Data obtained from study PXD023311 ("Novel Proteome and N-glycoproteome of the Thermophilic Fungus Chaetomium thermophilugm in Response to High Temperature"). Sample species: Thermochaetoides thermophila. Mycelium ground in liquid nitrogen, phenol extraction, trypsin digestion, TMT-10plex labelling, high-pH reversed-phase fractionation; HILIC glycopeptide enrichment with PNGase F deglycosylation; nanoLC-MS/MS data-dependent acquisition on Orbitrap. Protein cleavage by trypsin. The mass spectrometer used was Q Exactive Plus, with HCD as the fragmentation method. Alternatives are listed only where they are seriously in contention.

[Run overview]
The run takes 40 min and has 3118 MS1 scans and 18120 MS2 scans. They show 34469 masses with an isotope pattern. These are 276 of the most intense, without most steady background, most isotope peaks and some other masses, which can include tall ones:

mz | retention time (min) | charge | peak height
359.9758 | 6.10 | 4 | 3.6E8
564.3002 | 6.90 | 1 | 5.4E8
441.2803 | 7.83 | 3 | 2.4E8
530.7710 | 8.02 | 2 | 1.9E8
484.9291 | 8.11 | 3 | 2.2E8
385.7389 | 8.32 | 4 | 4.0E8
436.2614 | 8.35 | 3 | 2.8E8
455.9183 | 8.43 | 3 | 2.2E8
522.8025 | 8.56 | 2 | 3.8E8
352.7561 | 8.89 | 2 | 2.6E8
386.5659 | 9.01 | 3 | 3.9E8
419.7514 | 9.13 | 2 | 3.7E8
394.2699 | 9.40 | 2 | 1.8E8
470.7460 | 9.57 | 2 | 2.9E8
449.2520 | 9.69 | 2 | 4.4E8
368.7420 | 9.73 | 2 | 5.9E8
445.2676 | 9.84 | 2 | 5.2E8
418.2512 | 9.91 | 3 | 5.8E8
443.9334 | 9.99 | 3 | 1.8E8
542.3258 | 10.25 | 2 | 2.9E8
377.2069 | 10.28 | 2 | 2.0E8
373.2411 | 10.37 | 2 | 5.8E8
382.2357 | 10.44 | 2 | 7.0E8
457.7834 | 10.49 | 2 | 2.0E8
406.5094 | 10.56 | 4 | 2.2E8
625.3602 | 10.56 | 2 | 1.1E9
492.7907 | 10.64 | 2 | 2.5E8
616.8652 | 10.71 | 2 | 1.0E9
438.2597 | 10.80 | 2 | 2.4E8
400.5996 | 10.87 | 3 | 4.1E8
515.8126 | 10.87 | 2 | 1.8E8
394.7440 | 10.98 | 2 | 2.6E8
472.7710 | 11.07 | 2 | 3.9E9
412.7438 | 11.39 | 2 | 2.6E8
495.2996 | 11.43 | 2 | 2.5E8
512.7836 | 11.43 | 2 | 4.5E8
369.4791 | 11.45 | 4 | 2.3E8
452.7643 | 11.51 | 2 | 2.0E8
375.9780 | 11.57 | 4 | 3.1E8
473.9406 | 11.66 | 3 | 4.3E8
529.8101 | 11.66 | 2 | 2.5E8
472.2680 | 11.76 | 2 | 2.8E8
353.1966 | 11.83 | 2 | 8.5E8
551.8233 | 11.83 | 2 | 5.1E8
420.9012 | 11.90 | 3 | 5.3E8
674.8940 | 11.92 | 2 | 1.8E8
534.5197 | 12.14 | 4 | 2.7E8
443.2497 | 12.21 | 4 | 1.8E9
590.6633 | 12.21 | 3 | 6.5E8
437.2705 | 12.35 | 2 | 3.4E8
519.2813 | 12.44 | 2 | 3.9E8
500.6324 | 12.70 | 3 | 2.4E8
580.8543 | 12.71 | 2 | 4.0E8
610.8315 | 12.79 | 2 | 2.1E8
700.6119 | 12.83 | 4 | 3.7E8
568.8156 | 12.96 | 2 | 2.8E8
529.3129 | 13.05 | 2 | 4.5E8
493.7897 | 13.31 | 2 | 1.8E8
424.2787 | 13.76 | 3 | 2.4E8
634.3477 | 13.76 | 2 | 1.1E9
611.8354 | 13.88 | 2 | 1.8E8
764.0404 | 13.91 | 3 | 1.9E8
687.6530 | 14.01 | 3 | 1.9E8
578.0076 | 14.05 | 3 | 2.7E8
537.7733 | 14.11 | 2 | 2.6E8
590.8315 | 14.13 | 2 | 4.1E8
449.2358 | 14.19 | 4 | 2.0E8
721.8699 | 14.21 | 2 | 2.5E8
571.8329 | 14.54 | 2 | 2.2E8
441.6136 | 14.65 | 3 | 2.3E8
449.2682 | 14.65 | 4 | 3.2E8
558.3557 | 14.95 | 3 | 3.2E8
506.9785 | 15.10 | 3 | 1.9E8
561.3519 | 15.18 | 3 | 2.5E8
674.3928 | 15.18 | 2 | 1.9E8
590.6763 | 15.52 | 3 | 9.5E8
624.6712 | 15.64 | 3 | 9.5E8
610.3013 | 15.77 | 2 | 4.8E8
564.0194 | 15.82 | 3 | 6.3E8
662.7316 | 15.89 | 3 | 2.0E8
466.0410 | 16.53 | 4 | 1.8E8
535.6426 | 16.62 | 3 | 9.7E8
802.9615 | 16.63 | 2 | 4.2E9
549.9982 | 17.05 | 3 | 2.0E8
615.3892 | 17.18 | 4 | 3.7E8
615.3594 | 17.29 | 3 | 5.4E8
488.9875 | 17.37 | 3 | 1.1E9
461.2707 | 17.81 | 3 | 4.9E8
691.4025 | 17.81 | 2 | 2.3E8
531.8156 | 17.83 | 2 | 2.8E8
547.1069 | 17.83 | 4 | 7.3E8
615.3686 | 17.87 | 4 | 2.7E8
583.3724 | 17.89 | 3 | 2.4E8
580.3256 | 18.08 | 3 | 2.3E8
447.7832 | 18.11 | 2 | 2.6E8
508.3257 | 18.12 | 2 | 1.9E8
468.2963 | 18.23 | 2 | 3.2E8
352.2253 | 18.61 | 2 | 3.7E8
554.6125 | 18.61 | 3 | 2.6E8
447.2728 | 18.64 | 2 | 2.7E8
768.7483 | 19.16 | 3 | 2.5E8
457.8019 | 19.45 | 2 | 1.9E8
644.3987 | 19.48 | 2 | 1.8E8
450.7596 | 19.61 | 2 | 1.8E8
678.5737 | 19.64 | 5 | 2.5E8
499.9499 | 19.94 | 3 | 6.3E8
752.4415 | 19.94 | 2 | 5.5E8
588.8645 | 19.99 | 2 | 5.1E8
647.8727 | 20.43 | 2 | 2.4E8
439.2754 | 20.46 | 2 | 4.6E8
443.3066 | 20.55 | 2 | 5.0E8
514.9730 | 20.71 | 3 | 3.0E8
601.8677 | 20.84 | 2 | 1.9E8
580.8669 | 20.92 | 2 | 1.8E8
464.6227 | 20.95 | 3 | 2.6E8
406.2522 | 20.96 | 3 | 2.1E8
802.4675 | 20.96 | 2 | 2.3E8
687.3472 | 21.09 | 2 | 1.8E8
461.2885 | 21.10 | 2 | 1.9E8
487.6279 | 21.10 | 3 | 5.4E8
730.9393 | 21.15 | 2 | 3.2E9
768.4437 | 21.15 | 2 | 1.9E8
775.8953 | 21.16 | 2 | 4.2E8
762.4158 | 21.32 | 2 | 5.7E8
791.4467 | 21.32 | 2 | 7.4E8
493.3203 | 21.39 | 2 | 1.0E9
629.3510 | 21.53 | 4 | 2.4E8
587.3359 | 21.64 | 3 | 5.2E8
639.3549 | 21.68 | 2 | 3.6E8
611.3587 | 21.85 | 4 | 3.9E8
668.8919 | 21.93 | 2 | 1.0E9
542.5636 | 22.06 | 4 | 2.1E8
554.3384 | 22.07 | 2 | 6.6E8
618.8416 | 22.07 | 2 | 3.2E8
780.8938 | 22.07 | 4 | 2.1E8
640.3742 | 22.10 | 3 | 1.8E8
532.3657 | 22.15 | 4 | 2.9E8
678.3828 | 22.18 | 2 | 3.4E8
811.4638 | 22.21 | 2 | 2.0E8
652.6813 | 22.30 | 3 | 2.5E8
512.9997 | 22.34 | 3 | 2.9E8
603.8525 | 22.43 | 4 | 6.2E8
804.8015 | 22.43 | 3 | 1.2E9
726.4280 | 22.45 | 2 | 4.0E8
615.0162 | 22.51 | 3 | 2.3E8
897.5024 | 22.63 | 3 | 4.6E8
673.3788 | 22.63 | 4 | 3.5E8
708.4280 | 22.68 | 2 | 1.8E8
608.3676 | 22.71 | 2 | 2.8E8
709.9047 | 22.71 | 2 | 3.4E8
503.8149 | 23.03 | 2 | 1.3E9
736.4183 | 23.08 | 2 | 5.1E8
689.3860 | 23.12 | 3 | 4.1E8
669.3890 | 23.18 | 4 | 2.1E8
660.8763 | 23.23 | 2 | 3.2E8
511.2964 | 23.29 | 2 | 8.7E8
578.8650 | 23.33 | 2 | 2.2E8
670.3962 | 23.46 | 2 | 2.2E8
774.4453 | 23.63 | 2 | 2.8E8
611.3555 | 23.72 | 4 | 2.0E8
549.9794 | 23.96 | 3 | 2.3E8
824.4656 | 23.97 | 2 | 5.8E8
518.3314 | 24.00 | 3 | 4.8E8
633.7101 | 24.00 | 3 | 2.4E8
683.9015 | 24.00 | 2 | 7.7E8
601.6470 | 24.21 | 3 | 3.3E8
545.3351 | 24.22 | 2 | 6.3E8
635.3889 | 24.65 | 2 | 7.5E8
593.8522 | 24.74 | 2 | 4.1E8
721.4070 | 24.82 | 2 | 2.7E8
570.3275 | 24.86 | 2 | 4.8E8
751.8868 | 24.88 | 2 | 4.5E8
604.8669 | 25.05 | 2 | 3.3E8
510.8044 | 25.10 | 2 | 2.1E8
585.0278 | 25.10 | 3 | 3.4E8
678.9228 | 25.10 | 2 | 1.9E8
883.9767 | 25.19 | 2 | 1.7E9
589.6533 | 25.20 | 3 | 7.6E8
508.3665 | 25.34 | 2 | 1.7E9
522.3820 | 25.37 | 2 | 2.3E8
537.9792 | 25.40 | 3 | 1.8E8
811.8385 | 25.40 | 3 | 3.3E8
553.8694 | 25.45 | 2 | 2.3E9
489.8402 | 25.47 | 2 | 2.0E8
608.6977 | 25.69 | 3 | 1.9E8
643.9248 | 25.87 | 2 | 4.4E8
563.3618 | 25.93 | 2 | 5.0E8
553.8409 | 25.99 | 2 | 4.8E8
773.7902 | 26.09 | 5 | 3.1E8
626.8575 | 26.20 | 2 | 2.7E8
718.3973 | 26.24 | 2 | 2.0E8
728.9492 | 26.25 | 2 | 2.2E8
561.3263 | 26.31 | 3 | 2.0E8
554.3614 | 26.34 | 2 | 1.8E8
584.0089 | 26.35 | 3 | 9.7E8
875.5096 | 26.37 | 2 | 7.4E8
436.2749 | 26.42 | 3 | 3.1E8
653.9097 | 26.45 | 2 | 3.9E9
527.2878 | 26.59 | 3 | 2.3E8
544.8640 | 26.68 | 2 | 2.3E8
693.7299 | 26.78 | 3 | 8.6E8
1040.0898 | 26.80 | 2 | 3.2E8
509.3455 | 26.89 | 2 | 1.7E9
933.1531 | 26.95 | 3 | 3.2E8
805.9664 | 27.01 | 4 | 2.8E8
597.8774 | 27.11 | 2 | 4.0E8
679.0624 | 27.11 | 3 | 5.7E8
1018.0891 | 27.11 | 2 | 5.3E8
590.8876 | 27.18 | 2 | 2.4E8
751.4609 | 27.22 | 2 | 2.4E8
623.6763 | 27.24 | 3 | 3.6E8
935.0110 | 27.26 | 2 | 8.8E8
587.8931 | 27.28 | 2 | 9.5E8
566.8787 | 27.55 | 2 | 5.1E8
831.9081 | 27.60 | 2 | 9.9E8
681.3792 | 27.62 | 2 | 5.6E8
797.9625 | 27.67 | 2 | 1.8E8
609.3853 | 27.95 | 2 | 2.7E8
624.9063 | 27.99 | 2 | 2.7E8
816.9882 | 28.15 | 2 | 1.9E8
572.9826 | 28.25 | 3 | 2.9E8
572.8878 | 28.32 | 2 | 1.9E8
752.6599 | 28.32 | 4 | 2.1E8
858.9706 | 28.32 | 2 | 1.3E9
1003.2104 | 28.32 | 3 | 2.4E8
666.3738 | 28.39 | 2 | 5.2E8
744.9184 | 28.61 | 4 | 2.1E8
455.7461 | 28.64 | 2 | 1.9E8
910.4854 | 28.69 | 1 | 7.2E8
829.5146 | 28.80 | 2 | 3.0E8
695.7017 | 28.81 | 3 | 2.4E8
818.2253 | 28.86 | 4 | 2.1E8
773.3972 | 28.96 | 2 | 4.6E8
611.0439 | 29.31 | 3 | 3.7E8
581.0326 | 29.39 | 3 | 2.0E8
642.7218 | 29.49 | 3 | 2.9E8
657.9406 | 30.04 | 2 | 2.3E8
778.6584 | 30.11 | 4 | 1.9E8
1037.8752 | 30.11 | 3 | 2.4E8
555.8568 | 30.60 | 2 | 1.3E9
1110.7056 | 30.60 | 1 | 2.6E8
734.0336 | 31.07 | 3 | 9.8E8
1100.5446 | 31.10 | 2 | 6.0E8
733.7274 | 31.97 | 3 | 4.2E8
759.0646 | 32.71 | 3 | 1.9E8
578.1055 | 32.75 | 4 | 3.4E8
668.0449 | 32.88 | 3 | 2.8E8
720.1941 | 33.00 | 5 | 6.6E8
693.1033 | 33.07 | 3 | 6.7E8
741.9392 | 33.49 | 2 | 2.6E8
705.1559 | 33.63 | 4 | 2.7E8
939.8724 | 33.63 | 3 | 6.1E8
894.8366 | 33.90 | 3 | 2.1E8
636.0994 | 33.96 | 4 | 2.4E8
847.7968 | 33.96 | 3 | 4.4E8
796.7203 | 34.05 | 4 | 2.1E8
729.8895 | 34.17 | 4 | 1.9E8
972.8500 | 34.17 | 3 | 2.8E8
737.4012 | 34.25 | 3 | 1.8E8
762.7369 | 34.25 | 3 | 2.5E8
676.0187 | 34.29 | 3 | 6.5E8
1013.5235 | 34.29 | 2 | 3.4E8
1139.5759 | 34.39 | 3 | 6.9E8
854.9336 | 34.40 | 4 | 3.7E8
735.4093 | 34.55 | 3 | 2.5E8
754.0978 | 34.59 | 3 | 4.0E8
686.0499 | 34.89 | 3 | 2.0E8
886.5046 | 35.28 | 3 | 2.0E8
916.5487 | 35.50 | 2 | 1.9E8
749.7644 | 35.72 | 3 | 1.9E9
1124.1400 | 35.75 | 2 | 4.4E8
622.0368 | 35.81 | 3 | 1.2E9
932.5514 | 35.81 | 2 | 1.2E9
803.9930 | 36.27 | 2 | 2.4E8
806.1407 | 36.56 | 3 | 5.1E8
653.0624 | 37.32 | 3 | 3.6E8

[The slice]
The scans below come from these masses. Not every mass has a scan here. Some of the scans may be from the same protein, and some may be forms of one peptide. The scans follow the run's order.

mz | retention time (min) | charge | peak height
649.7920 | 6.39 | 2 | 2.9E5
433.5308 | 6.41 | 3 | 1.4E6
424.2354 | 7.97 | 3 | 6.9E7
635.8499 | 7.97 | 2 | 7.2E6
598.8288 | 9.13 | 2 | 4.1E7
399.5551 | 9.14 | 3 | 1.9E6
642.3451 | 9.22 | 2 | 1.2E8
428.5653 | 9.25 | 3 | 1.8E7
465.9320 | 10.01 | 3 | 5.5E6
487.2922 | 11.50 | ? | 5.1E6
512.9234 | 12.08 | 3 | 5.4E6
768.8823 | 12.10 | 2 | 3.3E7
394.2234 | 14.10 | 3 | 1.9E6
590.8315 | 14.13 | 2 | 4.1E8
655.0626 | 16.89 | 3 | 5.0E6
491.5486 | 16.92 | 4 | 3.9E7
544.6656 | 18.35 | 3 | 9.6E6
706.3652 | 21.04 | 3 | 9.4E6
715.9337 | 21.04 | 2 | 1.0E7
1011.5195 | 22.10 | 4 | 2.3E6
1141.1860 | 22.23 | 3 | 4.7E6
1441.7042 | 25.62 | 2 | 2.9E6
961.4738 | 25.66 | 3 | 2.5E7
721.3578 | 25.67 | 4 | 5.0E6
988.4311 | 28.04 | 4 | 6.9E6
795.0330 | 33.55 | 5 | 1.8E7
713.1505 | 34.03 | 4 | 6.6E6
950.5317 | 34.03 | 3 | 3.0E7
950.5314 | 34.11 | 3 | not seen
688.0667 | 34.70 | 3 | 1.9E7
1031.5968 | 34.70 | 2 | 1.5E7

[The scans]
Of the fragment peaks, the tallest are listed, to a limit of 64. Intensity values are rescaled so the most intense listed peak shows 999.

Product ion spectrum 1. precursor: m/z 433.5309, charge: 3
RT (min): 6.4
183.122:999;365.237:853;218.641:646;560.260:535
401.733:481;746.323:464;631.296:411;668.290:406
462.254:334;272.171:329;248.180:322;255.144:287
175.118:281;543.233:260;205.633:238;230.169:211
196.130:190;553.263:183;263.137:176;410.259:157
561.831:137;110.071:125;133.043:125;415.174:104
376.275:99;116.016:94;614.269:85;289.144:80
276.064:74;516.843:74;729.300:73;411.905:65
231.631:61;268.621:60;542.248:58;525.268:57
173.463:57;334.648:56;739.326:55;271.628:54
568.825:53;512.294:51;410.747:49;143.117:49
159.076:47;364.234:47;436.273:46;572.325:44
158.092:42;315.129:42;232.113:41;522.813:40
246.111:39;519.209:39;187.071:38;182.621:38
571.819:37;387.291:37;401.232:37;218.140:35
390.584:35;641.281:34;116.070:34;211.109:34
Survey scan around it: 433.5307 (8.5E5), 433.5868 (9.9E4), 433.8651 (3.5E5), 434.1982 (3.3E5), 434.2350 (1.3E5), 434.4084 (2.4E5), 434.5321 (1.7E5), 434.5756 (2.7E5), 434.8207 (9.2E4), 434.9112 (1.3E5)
Sequences that fit:
* (tmt)-YC(cam)DAQC(cam)PR (99%)
Peak assignments:
  133.04 C(cam) immonium
  158.09 y1-NH3
  159.08 int. DA-CO
  175.12 y1
  187.07 int. DA
  230.17 cleaved tag
  255.14 y2-NH3
  272.17 y2
  276.06 int. C(cam)D
  315.13 int. DAQ
  365.24 a1
  415.17 y3-NH3
  525.27 a2
  542.25 y4-H2O
  543.23 y4-NH3
  553.26 b2
  560.26 y4
  614.27 y5-NH3
  631.30 y5
  668.29 b3
  729.30 y6-NH3
  739.33 b4
  746.32 y6

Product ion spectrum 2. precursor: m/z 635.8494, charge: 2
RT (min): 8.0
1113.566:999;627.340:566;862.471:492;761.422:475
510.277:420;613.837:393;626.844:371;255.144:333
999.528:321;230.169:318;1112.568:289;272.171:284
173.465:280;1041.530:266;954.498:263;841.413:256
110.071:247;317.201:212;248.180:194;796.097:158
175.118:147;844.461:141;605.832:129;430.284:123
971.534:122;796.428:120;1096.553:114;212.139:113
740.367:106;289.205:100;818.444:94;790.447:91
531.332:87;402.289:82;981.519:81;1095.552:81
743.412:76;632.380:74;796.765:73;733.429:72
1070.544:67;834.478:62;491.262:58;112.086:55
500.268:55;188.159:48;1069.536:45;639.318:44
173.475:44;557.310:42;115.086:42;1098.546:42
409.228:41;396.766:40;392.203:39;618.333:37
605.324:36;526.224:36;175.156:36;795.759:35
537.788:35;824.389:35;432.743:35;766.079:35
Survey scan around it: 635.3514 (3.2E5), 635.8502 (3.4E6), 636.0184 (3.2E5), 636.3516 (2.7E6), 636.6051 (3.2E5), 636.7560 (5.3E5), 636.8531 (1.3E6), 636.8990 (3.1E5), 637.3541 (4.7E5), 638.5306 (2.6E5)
Sequences that fit:
* (tmt)-SLTTETHPR (99%)
Peak assignments:
  110.07 H immonium
  112.09 R-NH3 immonium
  175.12 y1
  230.17 cleaved tag
  255.14 y2-NH3
  272.17 y2
  289.21 a1
  317.20 b1
  392.20 y3-NH3
  402.29 a2
  409.23 y3
  430.28 b2
  491.26 b7-H2O++
  500.27 b7++
  510.28 y4
  531.33 b3
  626.84 precursor-H2O++
  627.34 precursor-NH3++
  632.38 b4
  639.32 y5
  733.43 a5
  740.37 y6
  743.41 b5-H2O
  761.42 b5
  824.39 y7-NH3
  834.48 a6
  841.41 y7
  844.46 b6-H2O
  862.47 b6
  954.50 y8
  971.53 a7
  981.52 b7-H2O
  999.53 b7

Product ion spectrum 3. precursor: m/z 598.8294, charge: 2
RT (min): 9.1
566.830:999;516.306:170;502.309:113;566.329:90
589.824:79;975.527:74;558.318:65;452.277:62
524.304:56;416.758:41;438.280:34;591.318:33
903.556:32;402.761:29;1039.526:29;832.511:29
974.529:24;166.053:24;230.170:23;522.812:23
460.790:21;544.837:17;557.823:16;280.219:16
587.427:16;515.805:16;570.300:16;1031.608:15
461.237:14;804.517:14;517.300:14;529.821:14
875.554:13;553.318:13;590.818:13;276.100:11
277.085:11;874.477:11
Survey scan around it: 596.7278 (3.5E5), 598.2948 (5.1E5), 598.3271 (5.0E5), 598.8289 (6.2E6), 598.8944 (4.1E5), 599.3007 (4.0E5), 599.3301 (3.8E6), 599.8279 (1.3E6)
Sequences that fit:
* (tmt)-K(tmt)GGMAQM(ox) (95%)
Peak assignments:
  166.05 y1
  230.17 cleaved tag
  276.10 y2-H2O
  277.09 y2-NH3
  416.76 b4++
  452.28 b5++
  516.31 b6++
  566.83 precursor-CH4SO++
  587.43 b1
  589.82 precursor-H2O++
  804.52 a4
  832.51 b4
  1031.61 b6

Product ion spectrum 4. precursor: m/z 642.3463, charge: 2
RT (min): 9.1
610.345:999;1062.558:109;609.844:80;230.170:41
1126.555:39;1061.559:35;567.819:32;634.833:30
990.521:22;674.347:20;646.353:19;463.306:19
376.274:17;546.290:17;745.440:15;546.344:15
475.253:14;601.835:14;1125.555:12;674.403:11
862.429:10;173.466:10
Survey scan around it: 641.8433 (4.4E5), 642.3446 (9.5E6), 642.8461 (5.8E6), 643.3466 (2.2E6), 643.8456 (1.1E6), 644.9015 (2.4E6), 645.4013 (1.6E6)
Sequences that fit:
* (tmt)-GGMAQM(ox)SK(tmt) (99%)
Peak assignments:
  230.17 cleaved tag
  376.27 y1
  463.31 y2
  475.25 b3
  546.29 b4
  546.34 y3-CH4SO
  610.35 y3
  646.35 a5
  674.35 b5
  674.40 y4-CH4SO
  745.44 y5-CH4SO

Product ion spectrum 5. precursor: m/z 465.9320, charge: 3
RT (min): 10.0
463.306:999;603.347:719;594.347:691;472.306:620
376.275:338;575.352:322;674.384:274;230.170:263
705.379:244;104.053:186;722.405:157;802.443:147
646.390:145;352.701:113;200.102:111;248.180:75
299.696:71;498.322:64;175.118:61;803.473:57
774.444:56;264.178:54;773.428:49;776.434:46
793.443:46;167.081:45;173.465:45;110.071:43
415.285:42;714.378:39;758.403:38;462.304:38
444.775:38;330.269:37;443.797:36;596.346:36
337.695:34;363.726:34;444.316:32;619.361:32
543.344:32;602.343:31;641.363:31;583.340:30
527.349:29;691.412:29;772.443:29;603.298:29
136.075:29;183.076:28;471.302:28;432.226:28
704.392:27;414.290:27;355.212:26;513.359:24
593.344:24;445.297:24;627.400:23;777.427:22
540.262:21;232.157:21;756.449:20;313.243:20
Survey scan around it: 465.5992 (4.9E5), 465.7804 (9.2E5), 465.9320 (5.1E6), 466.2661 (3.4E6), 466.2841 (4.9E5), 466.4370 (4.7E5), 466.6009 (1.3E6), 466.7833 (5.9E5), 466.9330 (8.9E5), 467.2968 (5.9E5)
Sequences that fit:
* K(tmt)GGMAQMSK(tmt) (90%)
Peak assignments:
  104.05 M immonium
  200.10 int. AQ
  230.17 cleaved tag
  232.16 y2++
  330.27 a1
  337.70 b5++
  352.70 y4-H2O++
  376.28 y1
  415.29 b2
  444.32 a3
  445.30 y2-H2O
  463.31 y2
  472.31 b3
  575.35 a4
  594.35 y3
  603.35 b4
  646.39 a5
  674.38 b5
  704.39 y4-H2O
  705.38 y4-NH3
  722.41 y4
  774.44 a6
  793.44 y5
  802.44 b6

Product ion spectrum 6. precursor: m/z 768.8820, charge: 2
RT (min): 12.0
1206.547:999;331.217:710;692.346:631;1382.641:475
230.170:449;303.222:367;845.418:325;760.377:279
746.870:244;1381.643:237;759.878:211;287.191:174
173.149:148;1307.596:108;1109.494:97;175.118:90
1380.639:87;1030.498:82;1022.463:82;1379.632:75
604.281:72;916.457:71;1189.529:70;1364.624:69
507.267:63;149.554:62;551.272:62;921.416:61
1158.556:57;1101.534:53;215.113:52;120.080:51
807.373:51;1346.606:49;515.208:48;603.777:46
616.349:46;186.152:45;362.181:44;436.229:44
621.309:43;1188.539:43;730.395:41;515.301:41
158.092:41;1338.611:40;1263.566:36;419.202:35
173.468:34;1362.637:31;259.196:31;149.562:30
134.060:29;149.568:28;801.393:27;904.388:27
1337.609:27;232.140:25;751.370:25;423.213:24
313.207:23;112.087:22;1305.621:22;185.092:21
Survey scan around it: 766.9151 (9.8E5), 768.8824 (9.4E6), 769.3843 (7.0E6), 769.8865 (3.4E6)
Sequences that fit:
* (tmt)-TPSTNDANAGFGR (99%)
Peak assignments:
  112.09 R-NH3 immonium
  120.08 F immonium
  158.09 y1-NH3
  175.12 y1
  185.09 int. PS
  215.11 y2-NH3
  230.17 cleaved tag
  232.14 y2
  303.22 a1
  331.22 b1
  362.18 y3-NH3
  419.20 y4-NH3
  436.23 y4
  507.27 y5
  515.21 int. PSTND
  515.30 b3
  603.78 y12++
  604.28 y6-NH3
  616.35 b4
  621.31 y6
  692.35 y7
  730.40 b5
  759.88 precursor-H2O++
  760.38 precursor-H2O++ isotope
  807.37 y8
  845.42 b6
  904.39 y9-NH3
  916.46 b7
  921.42 y9
  1022.46 y10
  1030.50 b8
  1101.53 b9
  1109.49 y11
  1158.56 b10
  1188.54 y12-H2O
  1189.53 y12-NH3
  1206.55 y12
  1305.62 b11
  1362.64 b12

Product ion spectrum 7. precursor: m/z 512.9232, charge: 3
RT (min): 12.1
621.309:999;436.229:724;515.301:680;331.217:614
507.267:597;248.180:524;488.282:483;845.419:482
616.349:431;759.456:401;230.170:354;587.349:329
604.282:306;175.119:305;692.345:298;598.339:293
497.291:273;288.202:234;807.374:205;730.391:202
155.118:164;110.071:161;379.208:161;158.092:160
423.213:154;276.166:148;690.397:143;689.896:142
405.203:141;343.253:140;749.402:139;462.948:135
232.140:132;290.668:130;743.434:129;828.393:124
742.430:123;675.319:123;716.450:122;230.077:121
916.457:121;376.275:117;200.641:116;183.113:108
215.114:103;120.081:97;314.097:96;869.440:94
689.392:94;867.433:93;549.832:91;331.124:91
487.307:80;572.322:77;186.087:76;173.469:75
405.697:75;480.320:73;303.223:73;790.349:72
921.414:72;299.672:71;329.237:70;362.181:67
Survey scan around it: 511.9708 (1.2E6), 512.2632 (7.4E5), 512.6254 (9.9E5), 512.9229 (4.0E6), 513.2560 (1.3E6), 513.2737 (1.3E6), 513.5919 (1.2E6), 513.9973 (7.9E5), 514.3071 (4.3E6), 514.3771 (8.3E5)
The same neutral mass as scan 6, at another charge and at about the same time. Recurring here: that scan's y1, y2, y4, y5, y6, y7, y8 and y9.
Sequences that fit:
* (tmt)-TPSTNDANAGFGR (99%)
Peak assignments:
  120.08 F immonium
  158.09 y1-NH3
  175.12 y1
  186.09 int. AN
  215.11 y2-NH3
  230.08 int. ND
  230.17 cleaved tag
  232.14 y2
  303.22 a1
  331.12 int. TND
  331.22 b1
  362.18 y3-NH3
  379.21 y3
  436.23 y4
  487.31 a3
  497.29 b3-H2O
  507.27 y5
  515.30 b3
  598.34 b4-H2O
  604.28 y6-NH3
  616.35 b4
  621.31 y6
  675.32 y7-NH3
  692.35 y7
  730.39 b5
  790.35 y8-NH3
  807.37 y8
  828.39 b6-NH3
  845.42 b6
  916.46 b7
  921.41 y9

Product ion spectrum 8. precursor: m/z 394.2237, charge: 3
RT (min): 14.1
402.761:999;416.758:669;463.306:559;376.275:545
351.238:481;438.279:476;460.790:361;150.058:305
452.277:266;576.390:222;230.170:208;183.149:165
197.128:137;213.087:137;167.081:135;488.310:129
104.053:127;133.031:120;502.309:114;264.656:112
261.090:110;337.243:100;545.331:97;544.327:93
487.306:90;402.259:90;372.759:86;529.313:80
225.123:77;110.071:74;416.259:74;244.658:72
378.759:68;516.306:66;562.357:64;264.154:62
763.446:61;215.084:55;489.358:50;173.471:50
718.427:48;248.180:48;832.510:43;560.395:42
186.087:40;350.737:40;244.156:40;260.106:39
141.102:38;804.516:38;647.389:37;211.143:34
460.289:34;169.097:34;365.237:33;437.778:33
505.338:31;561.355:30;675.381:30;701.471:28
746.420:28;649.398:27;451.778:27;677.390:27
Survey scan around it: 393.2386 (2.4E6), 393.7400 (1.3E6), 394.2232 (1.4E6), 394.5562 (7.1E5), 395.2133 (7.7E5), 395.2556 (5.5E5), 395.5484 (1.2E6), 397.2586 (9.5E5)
Relative to scan 3, this peptide measures about 15.99 Da lighter. Shared peaks include scan 3's b4, b4++, b5++ and b6++. Shifted by that mass: that scan's y1 to 150.06.
Sequences that fit:
* (tmt)-K(tmt)GGMAQM (85%)
Peak assignments:
  104.05 M immonium
  150.06 y1
  230.17 cleaved tag
  260.11 y2-H2O
  261.09 y2-NH3
  351.24 b3++
  416.76 b4++
  452.28 b5++
  516.31 b6++
  701.47 b3
  804.52 a4
  832.51 b4

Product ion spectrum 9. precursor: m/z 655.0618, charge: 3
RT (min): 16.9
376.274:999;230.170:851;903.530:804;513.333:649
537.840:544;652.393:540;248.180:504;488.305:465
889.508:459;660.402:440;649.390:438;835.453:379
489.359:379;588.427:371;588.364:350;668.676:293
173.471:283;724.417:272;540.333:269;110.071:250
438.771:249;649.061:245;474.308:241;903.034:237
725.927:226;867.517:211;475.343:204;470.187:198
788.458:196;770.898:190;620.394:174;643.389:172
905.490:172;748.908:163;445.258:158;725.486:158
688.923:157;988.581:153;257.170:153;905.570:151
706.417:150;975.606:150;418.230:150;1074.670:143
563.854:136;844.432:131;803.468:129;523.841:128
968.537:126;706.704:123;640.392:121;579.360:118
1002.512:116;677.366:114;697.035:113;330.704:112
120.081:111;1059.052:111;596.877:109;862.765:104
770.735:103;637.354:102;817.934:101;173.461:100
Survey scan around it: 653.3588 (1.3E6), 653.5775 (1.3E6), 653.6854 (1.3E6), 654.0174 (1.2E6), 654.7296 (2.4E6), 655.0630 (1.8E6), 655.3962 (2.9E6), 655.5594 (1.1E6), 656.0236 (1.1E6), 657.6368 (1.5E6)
Sequences that fit:
* (tmt)-K(tmt)M(cam)TVVTQFHK(tmt) (75%)
Peak assignments:
  110.07 H immonium
  120.08 F immonium
  230.17 cleaved tag
  257.17 y2++
  330.70 y3++
  376.27 y1
  438.77 b3++
  445.26 y5++
  488.31 b4++
  513.33 y2
  537.84 b5++
  579.36 b6-H2O++
  588.36 b6++
  649.06 precursor-H2O+++
  649.39 precursor-NH3+++
  652.39 b7++
  660.40 y3
  725.93 b8++
  788.46 y4
  889.51 y5
  975.61 b4
  988.58 y6
  1074.67 b5

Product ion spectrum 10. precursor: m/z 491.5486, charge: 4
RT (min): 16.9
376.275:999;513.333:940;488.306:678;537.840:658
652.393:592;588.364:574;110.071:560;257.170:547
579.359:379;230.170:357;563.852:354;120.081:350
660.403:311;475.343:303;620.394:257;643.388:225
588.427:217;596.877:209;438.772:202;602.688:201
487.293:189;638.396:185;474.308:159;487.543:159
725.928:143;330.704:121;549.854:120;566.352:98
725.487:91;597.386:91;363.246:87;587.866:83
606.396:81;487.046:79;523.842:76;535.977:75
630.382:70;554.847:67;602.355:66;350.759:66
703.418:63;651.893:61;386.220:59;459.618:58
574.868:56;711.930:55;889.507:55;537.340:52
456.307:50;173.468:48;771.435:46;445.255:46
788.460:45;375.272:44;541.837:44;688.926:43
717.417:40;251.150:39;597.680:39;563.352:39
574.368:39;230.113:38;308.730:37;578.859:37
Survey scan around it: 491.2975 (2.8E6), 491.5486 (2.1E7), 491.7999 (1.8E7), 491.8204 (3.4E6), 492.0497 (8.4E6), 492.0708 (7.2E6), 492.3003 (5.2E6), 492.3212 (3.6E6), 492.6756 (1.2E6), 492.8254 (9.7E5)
Sequences that fit:
* (tmt)-K(tmt)M(cam)TVVTQFHK(tmt) (75%)
Peak assignments:
  110.07 H immonium
  120.08 F immonium
  230.11 int. TQ
  230.17 cleaved tag
  257.17 y2++
  330.70 y3++
  376.28 y1
  386.22 y4-NH3++
  438.77 b3++
  445.26 y5++
  487.05 precursor-H2O++++
  487.29 precursor-NH3++++
  487.54 precursor-NH3++++ isotope
  488.31 b4++
  513.33 y2
  537.84 b5++
  579.36 b6-H2O++
  588.36 b6++
  652.39 b7++
  660.40 y3
  717.42 b8-NH3++
  725.93 b8++
  771.44 y4-NH3
  788.46 y4
  889.51 y5

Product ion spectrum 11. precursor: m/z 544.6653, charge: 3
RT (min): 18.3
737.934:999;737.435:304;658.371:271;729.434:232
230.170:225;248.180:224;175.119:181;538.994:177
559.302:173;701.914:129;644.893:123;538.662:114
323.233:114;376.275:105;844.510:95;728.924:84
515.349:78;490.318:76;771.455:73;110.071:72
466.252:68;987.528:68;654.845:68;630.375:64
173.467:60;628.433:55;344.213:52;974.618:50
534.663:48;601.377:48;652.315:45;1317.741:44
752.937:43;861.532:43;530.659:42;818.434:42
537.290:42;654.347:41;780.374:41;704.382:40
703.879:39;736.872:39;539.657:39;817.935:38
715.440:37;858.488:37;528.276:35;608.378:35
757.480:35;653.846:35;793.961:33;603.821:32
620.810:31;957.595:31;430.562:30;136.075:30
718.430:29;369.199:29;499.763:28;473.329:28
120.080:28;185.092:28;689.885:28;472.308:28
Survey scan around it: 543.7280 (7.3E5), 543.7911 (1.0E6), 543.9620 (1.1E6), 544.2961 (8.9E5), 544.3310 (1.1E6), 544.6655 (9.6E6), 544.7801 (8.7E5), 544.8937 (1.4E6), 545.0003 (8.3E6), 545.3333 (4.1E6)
Sequences that fit:
* (tmt)-NSAGVLSEIK(tmt)R (99%)
Peak assignments:
  175.12 y1
  230.17 cleaved tag
  323.23 y3++
  344.21 b1
  515.35 y2-NH3
  538.66 precursor-H2O+++
  538.99 precursor-NH3+++
  559.30 b4
  601.38 y9++
  628.43 y3-NH3
  630.38 a5
  644.89 y10++
  658.37 b5
  729.43 b10++
  757.48 y4-NH3
  771.46 b6
  844.51 y5-NH3
  858.49 b7
  861.53 y5
  957.60 y6-NH3
  974.62 y6
  987.53 b8

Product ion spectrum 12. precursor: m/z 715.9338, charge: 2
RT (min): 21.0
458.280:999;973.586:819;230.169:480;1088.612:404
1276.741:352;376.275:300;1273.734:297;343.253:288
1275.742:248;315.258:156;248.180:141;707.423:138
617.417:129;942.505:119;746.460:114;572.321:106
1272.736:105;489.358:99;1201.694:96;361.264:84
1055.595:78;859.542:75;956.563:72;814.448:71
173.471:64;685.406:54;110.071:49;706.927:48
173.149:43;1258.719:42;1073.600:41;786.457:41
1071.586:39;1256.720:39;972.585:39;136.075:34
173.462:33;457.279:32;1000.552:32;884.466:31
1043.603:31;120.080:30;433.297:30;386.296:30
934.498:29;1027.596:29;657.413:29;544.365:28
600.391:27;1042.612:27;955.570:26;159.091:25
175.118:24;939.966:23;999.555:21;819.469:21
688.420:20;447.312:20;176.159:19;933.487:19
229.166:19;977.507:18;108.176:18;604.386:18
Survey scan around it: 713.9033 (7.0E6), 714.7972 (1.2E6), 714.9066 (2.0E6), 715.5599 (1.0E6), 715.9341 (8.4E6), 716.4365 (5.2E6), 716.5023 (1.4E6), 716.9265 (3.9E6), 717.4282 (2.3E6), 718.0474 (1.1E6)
Sequences that fit:
* (tmt)-IN(deam)NIEQIK(tmt) (99%)
Peak assignments:
  230.17 cleaved tag
  315.26 a1
  343.25 b1
  376.28 y1
  458.28 b2
  489.36 y2
  572.32 b3
  600.39 y3-NH3
  617.42 y3
  657.41 a4
  685.41 b4
  706.93 precursor-H2O++
  707.42 precursor-NH3++
  746.46 y4
  786.46 a5
  814.45 b5
  859.54 y5
  942.51 b6
  955.57 y6-H2O
  956.56 y6-NH3
  973.59 y6
  1027.60 a7
  1055.60 b7
  1071.59 y7-NH3
  1088.61 y7

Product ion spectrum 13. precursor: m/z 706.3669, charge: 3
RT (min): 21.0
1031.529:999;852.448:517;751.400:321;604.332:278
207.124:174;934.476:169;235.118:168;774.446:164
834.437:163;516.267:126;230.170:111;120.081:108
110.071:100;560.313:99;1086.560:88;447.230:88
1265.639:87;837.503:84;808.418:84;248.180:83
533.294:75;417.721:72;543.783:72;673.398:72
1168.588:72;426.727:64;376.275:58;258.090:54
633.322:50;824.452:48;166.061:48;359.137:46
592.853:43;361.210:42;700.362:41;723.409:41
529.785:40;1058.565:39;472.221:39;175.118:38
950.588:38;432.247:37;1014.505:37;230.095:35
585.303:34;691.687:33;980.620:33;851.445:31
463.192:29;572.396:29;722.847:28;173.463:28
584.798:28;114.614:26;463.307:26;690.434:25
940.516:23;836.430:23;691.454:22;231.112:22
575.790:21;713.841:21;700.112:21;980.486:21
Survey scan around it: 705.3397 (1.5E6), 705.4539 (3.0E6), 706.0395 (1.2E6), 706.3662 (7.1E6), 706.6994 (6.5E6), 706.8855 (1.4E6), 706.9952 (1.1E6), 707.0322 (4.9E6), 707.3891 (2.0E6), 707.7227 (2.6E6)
Sequences that fit:
* (tmt)-MATAFTPHPC(cam)TIIGQSR (99%)
Peak assignments:
  110.07 H immonium
  120.08 F immonium
  175.12 y1
  207.12 int. PH-CO
  230.10 int. PC(cam)-CO
  230.17 cleaved tag
  235.12 int. PH
  258.09 int. PC(cam)
  359.14 int. PC(cam)T
  361.21 b1
  432.25 b2
  447.23 y4
  472.22 int. PC(cam)TI
  516.27 y9++
  533.29 b3
  543.78 b8++
  560.31 y5
  575.79 y10-H2O++
  584.80 y10++
  585.30 int. PC(cam)TII
  604.33 b4
  633.32 y11++
  673.40 y6
  700.36 precursor-H2O+++
  713.84 b11-H2O++
  722.85 b11++
  723.41 a5
  751.40 b5
  774.45 y7
  824.45 a6
  834.44 b6-H2O
  852.45 b6
  934.48 y8
  1014.51 y9-NH3
  1031.53 y9
  1058.57 a8
  1086.56 b8
  1168.59 y10
  1265.64 y11

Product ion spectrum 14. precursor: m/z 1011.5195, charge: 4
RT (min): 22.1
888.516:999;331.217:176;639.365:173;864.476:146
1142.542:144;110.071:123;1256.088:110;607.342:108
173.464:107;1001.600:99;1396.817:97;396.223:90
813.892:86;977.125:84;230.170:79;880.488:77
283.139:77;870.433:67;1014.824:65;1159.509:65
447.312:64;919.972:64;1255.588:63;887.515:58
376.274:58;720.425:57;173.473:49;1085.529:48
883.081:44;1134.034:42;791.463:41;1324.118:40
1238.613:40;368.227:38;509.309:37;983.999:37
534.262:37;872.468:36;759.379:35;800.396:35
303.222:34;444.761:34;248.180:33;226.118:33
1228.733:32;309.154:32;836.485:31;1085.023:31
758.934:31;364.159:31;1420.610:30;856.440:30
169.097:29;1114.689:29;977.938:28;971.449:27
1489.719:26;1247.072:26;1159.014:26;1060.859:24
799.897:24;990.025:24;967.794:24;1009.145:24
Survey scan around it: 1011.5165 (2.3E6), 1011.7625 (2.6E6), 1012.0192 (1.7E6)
Sequences that fit:
* (tmt)-TPPNPQPANNNDHLVQSDDPEHPANLIPALC(cam)AK(tmt) (99%)
Peak assignments:
  110.07 H immonium
  169.10 int. PA
  226.12 int. PQ
  230.17 cleaved tag
  283.14 int. PAN
  303.22 a1
  309.15 int. PPN
  331.22 b1
  364.16 int. PEH
  376.27 y1
  396.22 int. PANL
  444.76 y6++
  447.31 y2
  509.31 int. PANLI
  534.26 int. PPNPQ
  607.34 y3
  639.37 b4
  720.43 y4
  758.93 y12-NH3++
  791.46 y5
  813.89 b13++
  836.49 a6
  864.48 b6
  870.43 b14++
  880.49 y14++
  883.08 b22+++
  888.52 y6
  919.97 b15++
  977.13 b25+++
  984.00 b16++
  1001.60 y7
  1014.82 b26+++
  1085.02 b18++
  1085.53 b18++ isotope
  1114.69 y8
  1134.03 b19-NH3++
  1142.54 b19++
  1228.73 y9
  1247.07 b21-NH3++
  1255.59 b21++
  1256.09 b21++ isotope
  1324.12 b22++
  1396.82 y11
  1489.72 b12

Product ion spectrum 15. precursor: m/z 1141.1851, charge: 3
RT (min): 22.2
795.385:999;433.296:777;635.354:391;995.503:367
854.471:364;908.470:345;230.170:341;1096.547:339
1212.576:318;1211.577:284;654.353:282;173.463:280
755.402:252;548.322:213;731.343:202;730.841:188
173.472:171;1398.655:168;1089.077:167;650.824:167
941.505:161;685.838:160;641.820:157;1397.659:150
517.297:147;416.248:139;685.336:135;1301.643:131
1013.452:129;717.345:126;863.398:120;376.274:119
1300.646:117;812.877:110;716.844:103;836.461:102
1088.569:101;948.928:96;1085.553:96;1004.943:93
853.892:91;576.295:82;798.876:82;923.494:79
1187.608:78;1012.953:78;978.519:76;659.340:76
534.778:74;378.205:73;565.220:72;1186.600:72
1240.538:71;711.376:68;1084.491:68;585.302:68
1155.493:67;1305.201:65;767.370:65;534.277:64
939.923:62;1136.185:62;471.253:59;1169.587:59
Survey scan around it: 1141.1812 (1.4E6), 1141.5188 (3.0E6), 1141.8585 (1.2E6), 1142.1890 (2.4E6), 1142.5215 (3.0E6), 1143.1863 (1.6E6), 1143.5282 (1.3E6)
Sequences that fit:
* (tmt)-WTHTVSGSTNC(cam)YTGNEWDTSIC(cam)SDGK(tmt) (99%)
Peak assignments:
  230.17 cleaved tag
  376.27 y1
  378.21 b4++
  416.25 b1
  433.30 y2
  471.25 b6++
  517.30 b2
  534.28 b8-H2O++
  534.78 b8-H2O++ isotope
  548.32 y3
  635.35 y4
  641.82 b10-H2O++
  650.82 b10++
  654.35 b3
  730.84 b11++
  731.34 b11++ isotope
  755.40 b4
  795.39 y5
  836.46 b5-H2O
  853.89 b13-H2O++
  854.47 b5
  908.47 y6
  923.49 b6-H2O
  939.92 b15-NH3++
  941.51 b6
  995.50 y7
  1012.95 b16++
  1013.45 b16++ isotope
  1085.55 b8
  1096.55 y8
  1186.60 b9
  1187.61 b9 isotope
  1211.58 y9
  1212.58 y9 isotope
  1300.65 b10
  1301.64 b10 isotope
  1397.66 y10
  1398.66 y10 isotope

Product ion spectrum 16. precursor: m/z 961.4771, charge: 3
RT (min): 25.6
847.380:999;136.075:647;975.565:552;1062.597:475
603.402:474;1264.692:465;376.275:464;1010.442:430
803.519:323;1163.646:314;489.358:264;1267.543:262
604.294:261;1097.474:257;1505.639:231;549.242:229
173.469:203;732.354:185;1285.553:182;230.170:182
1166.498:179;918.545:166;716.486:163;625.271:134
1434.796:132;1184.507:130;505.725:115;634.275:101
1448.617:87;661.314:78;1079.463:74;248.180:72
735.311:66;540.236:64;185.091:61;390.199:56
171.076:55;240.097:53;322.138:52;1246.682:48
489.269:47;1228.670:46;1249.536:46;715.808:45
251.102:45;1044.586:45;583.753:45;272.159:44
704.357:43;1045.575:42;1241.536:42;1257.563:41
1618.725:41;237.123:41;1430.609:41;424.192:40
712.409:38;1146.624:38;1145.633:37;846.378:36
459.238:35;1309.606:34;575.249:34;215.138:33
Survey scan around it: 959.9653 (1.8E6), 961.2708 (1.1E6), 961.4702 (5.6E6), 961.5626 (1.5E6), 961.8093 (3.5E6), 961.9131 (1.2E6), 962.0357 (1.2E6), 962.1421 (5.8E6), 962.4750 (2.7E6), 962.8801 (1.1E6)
Sequences that fit:
* (tmt)-C(cam)VDGADYSSTYGITTSGDSLNLK(tmt) (99%)
Peak assignments:
  136.08 Y immonium
  215.14 int. IT
  230.17 cleaved tag
  251.10 int. YS
  272.16 int. GIT
  322.14 int. TYG
  376.28 y1
  390.20 b1
  489.27 b2
  489.36 y2
  603.40 y3
  604.29 b3
  661.31 b4
  704.36 a5
  716.49 y4
  732.35 b5
  803.52 y5
  847.38 b6
  918.55 y6
  975.57 y7
  1010.44 b7
  1044.59 y8-H2O
  1045.58 y8-NH3
  1062.60 y8
  1079.46 b8-H2O
  1097.47 b8
  1145.63 y9-H2O
  1146.62 y9-NH3
  1163.65 y9
  1166.50 b9-H2O
  1184.51 b9
  1246.68 y10-H2O
  1257.56 a10
  1264.69 y10
  1267.54 b10-H2O
  1285.55 b10
  1430.61 b11-H2O
  1434.80 y12
  1448.62 b11
  1505.64 b12
  1618.73 b13

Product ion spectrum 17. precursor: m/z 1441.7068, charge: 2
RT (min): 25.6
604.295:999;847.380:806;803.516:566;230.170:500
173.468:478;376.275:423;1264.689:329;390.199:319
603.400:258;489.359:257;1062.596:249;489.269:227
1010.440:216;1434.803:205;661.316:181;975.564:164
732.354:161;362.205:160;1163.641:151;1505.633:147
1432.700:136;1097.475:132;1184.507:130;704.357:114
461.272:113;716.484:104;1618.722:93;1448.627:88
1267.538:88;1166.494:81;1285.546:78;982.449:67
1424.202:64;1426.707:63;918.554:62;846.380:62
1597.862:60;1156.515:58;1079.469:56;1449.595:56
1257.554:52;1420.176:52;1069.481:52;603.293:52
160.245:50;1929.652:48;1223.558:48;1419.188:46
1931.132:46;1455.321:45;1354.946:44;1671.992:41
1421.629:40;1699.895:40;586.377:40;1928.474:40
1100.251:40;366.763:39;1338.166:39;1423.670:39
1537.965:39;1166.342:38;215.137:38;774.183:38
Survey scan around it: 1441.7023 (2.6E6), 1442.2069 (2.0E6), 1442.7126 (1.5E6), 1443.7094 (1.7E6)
Same neutral mass as scan 16, in a different charge state and at about the same time. The peaks in common include scan 16's y3, y4, y5, y7, y8, y9, y10 and y12.
Sequences that fit:
* (tmt)-C(cam)VDGADYSSTYGITTSGDSLNLK(tmt) (99%)
Peak assignments:
  215.14 int. IT
  230.17 cleaved tag
  362.21 a1
  376.28 y1
  390.20 b1
  461.27 a2
  489.27 b2
  489.36 y2
  586.38 y3-NH3
  603.40 y3
  604.30 b3
  661.32 b4
  704.36 a5
  716.48 y4
  732.35 b5
  803.52 y5
  847.38 b6
  975.56 y7
  982.45 a7
  1010.44 b7
  1062.60 y8
  1069.48 a8
  1079.47 b8-H2O
  1097.48 b8
  1156.52 a9
  1163.64 y9
  1166.49 b9-H2O
  1184.51 b9
  1257.55 a10
  1264.69 y10
  1267.54 b10-H2O
  1285.55 b10
  1432.70 precursor-H2O++
  1434.80 y12
  1448.63 b11
  1505.63 b12
  1597.86 y13
  1618.72 b13

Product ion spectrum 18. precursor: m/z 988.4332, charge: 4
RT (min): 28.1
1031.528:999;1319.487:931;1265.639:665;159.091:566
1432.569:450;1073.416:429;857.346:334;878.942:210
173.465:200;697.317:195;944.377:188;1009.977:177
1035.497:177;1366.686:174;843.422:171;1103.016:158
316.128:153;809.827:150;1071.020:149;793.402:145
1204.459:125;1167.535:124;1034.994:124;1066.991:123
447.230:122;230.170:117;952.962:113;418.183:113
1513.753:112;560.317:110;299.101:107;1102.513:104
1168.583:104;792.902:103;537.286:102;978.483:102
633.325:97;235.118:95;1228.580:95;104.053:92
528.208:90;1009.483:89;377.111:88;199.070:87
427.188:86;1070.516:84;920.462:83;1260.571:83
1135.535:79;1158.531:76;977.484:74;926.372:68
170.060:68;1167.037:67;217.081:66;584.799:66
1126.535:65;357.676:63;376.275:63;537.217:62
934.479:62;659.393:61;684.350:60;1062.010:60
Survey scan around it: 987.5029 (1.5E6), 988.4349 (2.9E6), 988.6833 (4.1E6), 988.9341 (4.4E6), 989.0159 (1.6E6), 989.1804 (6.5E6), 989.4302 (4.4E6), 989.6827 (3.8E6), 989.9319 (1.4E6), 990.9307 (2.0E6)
Against scan 13, this peptide measures about 1833.62 Da heavier. The peaks in common include scan 13's y4, y5, y8, y9, y10, y10++, y11 and y11++.
Sequences that fit:
* (tmt)-YGSC(cam)C(cam)SEMDIWEAN(deam)NM(ox)ATAFTPHPC(cam)TIIGQSR (65%)
* (tmt)-YGSC(cam)C(cam)SEMDIWEANN(deam)M(ox)ATAFTPHPC(cam)TIIGQSR (30%)
Too few site-determining ions to place the modification firmly.
Peak assignments under the best match:
  104.05 M immonium
  159.09 W immonium
  199.07 int. SE-H2O
  217.08 int. SE
  230.17 cleaved tag
  235.12 int. PH
  316.13 int. WE
  377.11 int. C(cam)SE
  447.23 y4
  537.29 b3
  560.32 y5
  584.80 y10++
  633.33 y11++
  697.32 b4
  792.90 y14++
  793.40 y14++ isotope
  843.42 y15++
  857.35 b5
  878.94 y16++
  926.37 b6-H2O
  934.48 y8
  944.38 b6
  977.48 y18-CH4SO++
  1009.48 y18++
  1009.98 y18++ isotope
  1031.53 y9
  1034.99 y19-CH4SO++
  1035.50 y19-CH4SO++ isotope
  1066.99 y19++
  1070.52 y20-CH4SO++
  1071.02 y20-CH4SO++ isotope
  1073.42 b7
  1102.51 y20++
  1103.02 y20++ isotope
  1158.53 y21-NH3++
  1167.04 y21++
  1167.54 y21++ isotope
  1168.58 y10
  1204.46 b8
  1265.64 y11
  1319.49 b9
  1366.69 y12
  1432.57 b10
  1513.75 y13

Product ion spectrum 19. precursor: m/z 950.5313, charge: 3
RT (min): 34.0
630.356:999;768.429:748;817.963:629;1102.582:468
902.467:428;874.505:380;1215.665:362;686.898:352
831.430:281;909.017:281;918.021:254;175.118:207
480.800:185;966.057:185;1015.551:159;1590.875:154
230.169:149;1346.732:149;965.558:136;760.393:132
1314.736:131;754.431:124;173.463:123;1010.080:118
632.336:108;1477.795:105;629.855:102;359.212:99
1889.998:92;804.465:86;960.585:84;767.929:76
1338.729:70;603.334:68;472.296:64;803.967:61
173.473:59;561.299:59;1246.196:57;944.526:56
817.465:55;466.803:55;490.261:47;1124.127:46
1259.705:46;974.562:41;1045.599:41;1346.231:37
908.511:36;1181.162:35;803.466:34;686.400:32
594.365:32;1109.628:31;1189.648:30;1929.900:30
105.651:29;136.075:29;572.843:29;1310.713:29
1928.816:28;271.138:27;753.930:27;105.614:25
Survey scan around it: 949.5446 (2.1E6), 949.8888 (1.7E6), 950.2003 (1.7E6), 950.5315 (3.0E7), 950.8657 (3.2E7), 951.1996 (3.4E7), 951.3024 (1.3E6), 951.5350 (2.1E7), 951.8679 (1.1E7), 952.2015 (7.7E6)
Sequences that fit:
* (tmt)-ELMK(tmt)PSDIYVLSLAAQAASLDR (99%)
Peak assignments:
  136.08 Y immonium
  175.12 y1
  230.17 cleaved tag
  271.14 int. AAQ
  359.21 b1
  472.30 b2
  480.80 b4++
  490.26 y4
  561.30 y5
  572.84 b6++
  603.33 b3
  630.36 b7++
  632.34 y6
  686.90 b8++
  760.39 y7
  768.43 b9++
  817.96 b10++
  831.43 y8
  874.51 b11++
  902.47 y9
  909.02 b12-H2O++
  918.02 b12++
  944.53 precursor-H2O+++
  960.59 b4
  965.56 b13-H2O++
  966.06 b13-NH3++
  974.56 b13++
  1010.08 b14++
  1015.55 y10
  1045.60 b15++
  1102.58 y11
  1109.63 b16++
  1124.13 y19++
  1189.65 y20++
  1215.67 y12
  1246.20 y21++
  1259.71 b7
  1314.74 y13
  1477.80 y14
  1590.88 y15
  1890.00 y18

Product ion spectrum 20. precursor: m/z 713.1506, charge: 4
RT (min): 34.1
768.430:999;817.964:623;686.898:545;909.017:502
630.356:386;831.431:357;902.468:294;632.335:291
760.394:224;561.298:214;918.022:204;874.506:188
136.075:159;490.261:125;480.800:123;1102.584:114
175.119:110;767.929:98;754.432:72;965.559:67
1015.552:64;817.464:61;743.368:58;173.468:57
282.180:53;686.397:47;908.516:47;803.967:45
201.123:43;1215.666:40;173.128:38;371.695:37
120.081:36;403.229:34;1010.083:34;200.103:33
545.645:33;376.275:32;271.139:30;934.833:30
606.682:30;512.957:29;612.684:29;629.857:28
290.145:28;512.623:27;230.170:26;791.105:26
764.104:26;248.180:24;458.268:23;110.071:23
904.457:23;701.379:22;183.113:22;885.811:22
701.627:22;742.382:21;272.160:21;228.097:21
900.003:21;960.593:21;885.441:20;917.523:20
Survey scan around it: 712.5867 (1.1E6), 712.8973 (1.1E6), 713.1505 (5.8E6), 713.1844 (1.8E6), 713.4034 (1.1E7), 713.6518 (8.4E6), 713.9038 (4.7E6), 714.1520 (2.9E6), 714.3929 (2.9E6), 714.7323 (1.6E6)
The same neutral mass as scan 19, at another charge and at about the same time. The peaks in common include that scan's y5, y6, y7, y8, y9, y10, y11 and y12.
Sequences that fit:
* (tmt)-ELMK(tmt)PSDIYVLSLAAQAASLDR (99%)
Peak assignments:
  136.08 Y immonium
  173.13 int. LS-CO
  175.12 y1
  183.11 int. LS-H2O
  200.10 int. AQ
  201.12 int. LS
  230.17 cleaved tag
  271.14 int. AAQ
  272.16 int. SLA
  290.15 y2
  371.70 y7-H2O++
  403.23 y3
  480.80 b4++
  490.26 y4
  561.30 y5
  630.36 b7++
  632.34 y6
  686.90 b8++
  742.38 y7-H2O
  743.37 y7-NH3
  760.39 y7
  768.43 b9++
  817.96 b10++
  831.43 y8
  874.51 b11++
  885.44 y9-NH3
  902.47 y9
  909.02 b12-H2O++
  918.02 b12++
  960.59 b4
  965.56 b13-H2O++
  1010.08 b14++
  1015.55 y10
  1102.58 y11
  1215.67 y12

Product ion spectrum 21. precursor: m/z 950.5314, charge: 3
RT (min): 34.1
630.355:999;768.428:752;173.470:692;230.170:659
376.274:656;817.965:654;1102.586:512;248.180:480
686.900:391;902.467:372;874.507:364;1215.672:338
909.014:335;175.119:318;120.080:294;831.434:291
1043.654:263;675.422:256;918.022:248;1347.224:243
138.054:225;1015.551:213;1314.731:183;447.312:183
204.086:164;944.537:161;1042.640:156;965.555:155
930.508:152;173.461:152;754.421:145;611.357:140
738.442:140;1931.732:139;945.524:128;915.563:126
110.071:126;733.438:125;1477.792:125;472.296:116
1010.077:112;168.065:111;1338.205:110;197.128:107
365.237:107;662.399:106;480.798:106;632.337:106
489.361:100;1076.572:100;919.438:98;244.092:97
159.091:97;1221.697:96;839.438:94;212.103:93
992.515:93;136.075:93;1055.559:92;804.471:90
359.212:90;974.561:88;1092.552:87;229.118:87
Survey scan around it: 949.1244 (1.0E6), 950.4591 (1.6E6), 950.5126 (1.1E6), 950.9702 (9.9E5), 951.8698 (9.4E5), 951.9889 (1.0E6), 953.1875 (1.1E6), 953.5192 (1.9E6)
Same precursor as scan 19 and at about the same time. Recurring here: that scan's y6, y8, y9, y10, y11, y12, y13 and y14.
Sequences that fit:
* (tmt)-ELMK(tmt)PSDIYVLSLAAQAASLDR (99%)
Peak assignments:
  136.08 Y immonium
  175.12 y1
  229.12 int. DI
  230.17 cleaved tag
  359.21 b1
  472.30 b2
  480.80 b4++
  630.36 b7++
  632.34 y6
  686.90 b8++
  768.43 b9++
  817.97 b10++
  831.43 y8
  874.51 b11++
  902.47 y9
  909.01 b12-H2O++
  918.02 b12++
  944.54 precursor-H2O+++
  965.56 b13-H2O++
  974.56 b13++
  1010.08 b14++
  1015.55 y10
  1102.59 y11
  1215.67 y12
  1314.73 y13
  1477.79 y14

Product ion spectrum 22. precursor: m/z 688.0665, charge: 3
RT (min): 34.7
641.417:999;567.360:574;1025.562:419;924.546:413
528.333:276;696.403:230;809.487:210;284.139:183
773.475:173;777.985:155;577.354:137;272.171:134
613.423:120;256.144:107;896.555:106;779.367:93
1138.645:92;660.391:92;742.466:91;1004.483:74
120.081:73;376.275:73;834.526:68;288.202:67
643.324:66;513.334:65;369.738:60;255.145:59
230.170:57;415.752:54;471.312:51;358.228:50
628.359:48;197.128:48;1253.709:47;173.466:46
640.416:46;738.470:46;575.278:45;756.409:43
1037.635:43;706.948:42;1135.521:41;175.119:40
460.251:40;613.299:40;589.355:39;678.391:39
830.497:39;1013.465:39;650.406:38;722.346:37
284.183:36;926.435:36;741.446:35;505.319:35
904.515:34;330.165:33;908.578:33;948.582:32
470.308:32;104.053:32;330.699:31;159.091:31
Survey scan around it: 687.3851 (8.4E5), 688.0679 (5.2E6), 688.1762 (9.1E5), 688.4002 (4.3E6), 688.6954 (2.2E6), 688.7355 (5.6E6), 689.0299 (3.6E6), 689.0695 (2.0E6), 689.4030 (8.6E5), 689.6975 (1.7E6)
Sequences that fit:
* (tmt)-QLGLPWITDIEPVVPR (99%)
Peak assignments:
  159.09 W immonium
  175.12 y1
  197.13 int. PV
  230.17 cleaved tag
  255.15 y2-NH3
  256.14 int. PW-CO
  272.17 y2
  284.14 int. PW
  284.18 y5++
  330.17 int. ITD
  358.23 b1
  470.31 y4
  471.31 b2
  528.33 b3
  567.36 y5
  613.30 int. PWITD
  613.42 a4
  641.42 b4
  678.39 y6-H2O
  696.40 y6
  738.47 b5
  809.49 y7
  896.56 a6
  924.55 b6
  1025.56 y9
  1037.64 b7
  1138.65 y10
  1253.71 b9

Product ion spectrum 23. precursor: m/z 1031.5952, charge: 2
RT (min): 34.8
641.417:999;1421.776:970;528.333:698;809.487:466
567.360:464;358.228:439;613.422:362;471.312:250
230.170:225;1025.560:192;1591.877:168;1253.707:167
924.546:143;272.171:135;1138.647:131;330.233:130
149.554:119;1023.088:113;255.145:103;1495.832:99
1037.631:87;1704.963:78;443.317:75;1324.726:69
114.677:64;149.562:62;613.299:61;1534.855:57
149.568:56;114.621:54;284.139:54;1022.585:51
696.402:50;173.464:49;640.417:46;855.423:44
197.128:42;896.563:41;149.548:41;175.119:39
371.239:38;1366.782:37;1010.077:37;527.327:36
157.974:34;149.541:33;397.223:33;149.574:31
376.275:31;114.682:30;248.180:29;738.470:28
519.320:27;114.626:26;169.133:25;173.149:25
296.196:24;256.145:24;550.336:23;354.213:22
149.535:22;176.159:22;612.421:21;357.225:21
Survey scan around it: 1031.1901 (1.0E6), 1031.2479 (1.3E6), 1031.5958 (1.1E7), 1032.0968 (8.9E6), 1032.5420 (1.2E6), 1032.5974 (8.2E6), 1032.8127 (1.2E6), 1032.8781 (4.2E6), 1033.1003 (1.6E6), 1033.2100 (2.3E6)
The same neutral mass as scan 22, at another charge and at about the same time. Shared peaks include that scan's b9, y1, y2, y5, y6, y7, y9 and y10.
Sequences that fit:
* (tmt)-QLGLPWITDIEPVVPR (99%)
Peak assignments:
  169.13 int. PV-CO
  175.12 y1
  197.13 int. PV
  230.17 cleaved tag
  255.15 y2-NH3
  256.15 int. PW-CO
  272.17 y2
  284.14 int. PW
  296.20 int. PVV
  330.23 a1
  354.21 y3-NH3
  358.23 b1
  371.24 y3
  397.22 int. LPW
  443.32 a2
  471.31 b2
  528.33 b3
  550.34 y5-NH3
  567.36 y5
  613.30 int. PWITD
  613.42 a4
  641.42 b4
  696.40 y6
  738.47 b5
  809.49 y7
  924.55 b6
  1022.59 precursor-H2O++
  1023.09 precursor-NH3++
  1025.56 y9
  1037.63 b7
  1138.65 y10
  1253.71 b9
  1324.73 y11
  1366.78 b10
  1421.78 y12
  1495.83 b11
  1534.86 y13
  1591.88 y14
  1704.96 y15

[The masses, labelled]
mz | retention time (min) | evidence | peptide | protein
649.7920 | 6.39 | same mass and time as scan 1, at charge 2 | (tmt)-YC(cam)DAQC(cam)PR | Glucanase (G0S477)
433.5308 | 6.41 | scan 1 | (tmt)-YC(cam)DAQC(cam)PR | Glucanase (G0S477)
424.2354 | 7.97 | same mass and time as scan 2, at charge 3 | (tmt)-SLTTETHPR | Glucanase (G0S477)
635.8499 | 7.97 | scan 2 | (tmt)-SLTTETHPR | Glucanase (G0S477)
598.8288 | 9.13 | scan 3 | (tmt)-K(tmt)GGMAQM(ox) | Glucanase (G0S477)
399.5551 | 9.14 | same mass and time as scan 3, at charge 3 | (tmt)-K(tmt)GGMAQM(ox) | Glucanase (G0S477)
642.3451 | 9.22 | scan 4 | (tmt)-GGMAQM(ox)SK(tmt) | Glucanase (G0S477)
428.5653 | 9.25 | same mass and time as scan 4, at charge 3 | (tmt)-GGMAQM(ox)SK(tmt) | Glucanase (G0S477)
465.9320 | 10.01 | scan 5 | K(tmt)GGMAQMSK(tmt) | Glucanase (G0S477)
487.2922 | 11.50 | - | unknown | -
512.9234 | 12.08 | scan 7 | (tmt)-TPSTNDANAGFGR | Glucanase (G0S477)
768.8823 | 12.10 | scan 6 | (tmt)-TPSTNDANAGFGR | Glucanase (G0S477)
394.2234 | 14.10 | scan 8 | (tmt)-K(tmt)GGMAQM | Glucanase (G0S477)
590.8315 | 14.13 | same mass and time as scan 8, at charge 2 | (tmt)-K(tmt)GGMAQM | Glucanase (G0S477)
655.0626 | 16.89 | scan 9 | (tmt)-K(tmt)M(cam)TVVTQFHK(tmt) (uncertain) | Glucanase (G0S477), if the peptide is right
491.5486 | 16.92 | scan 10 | (tmt)-K(tmt)M(cam)TVVTQFHK(tmt) (uncertain) | Glucanase (G0S477), if the peptide is right
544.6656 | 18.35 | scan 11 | (tmt)-NSAGVLSEIK(tmt)R | Glucanase (G0S477)
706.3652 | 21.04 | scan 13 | (tmt)-MATAFTPHPC(cam)TIIGQSR | Glucanase (G0S477)
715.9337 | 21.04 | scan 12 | (tmt)-IN(deam)NIEQIK(tmt) | MDE1
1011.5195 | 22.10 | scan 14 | (tmt)-TPPNPQPANNNDHLVQSDDPEHPANLIPALC(cam)AK(tmt) | MDE1
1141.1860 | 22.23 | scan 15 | (tmt)-WTHTVSGSTNC(cam)YTGNEWDTSIC(cam)SDGK(tmt) | Glucanase (G0S477)
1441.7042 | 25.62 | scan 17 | (tmt)-C(cam)VDGADYSSTYGITTSGDSLNLK(tmt) | Glucanase (G0S477)
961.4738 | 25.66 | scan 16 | (tmt)-C(cam)VDGADYSSTYGITTSGDSLNLK(tmt) | Glucanase (G0S477)
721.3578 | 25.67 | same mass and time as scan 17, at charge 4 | (tmt)-C(cam)VDGADYSSTYGITTSGDSLNLK(tmt) | Glucanase (G0S477)
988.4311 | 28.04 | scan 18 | (tmt)-YGSC(cam)C(cam)SEMDIWEAN(deam)NM(ox)ATAFTPHPC(cam)TIIGQSR (site uncertain) | Glucanase (G0S477)
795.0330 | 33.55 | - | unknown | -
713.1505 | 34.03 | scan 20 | (tmt)-ELMK(tmt)PSDIYVLSLAAQAASLDR | MDE1
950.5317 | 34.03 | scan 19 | (tmt)-ELMK(tmt)PSDIYVLSLAAQAASLDR | MDE1
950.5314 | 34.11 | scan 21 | (tmt)-ELMK(tmt)PSDIYVLSLAAQAASLDR | MDE1
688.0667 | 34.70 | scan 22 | (tmt)-QLGLPWITDIEPVVPR | MDE1
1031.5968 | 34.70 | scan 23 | (tmt)-QLGLPWITDIEPVVPR | MDE1

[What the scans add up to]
- Scans 1, 2, 3, 4, 5, 6, 7, 8, 11, 13, 15, 16, 17 and 18: 11 peptides of Glucanase (CTHT_0031000, G0S477, Chaetomium thermophilum). These scans cover residues 23-31, 58-83, 90-112, 190-197, 212-256, 314-324 and 369-377 of its 530 residues. Scans 9 and 10 may belong here too.
- Scans 12, 14, 19, 20, 21, 22 and 23: 4 peptides of Methylthioribulose-1-phosphate dehydratase (MDE1, G0SDZ8, Chaetomium thermophilum). These scans cover residues 2-34, 66-87, 148-155 and 240-255 of its 258 residues.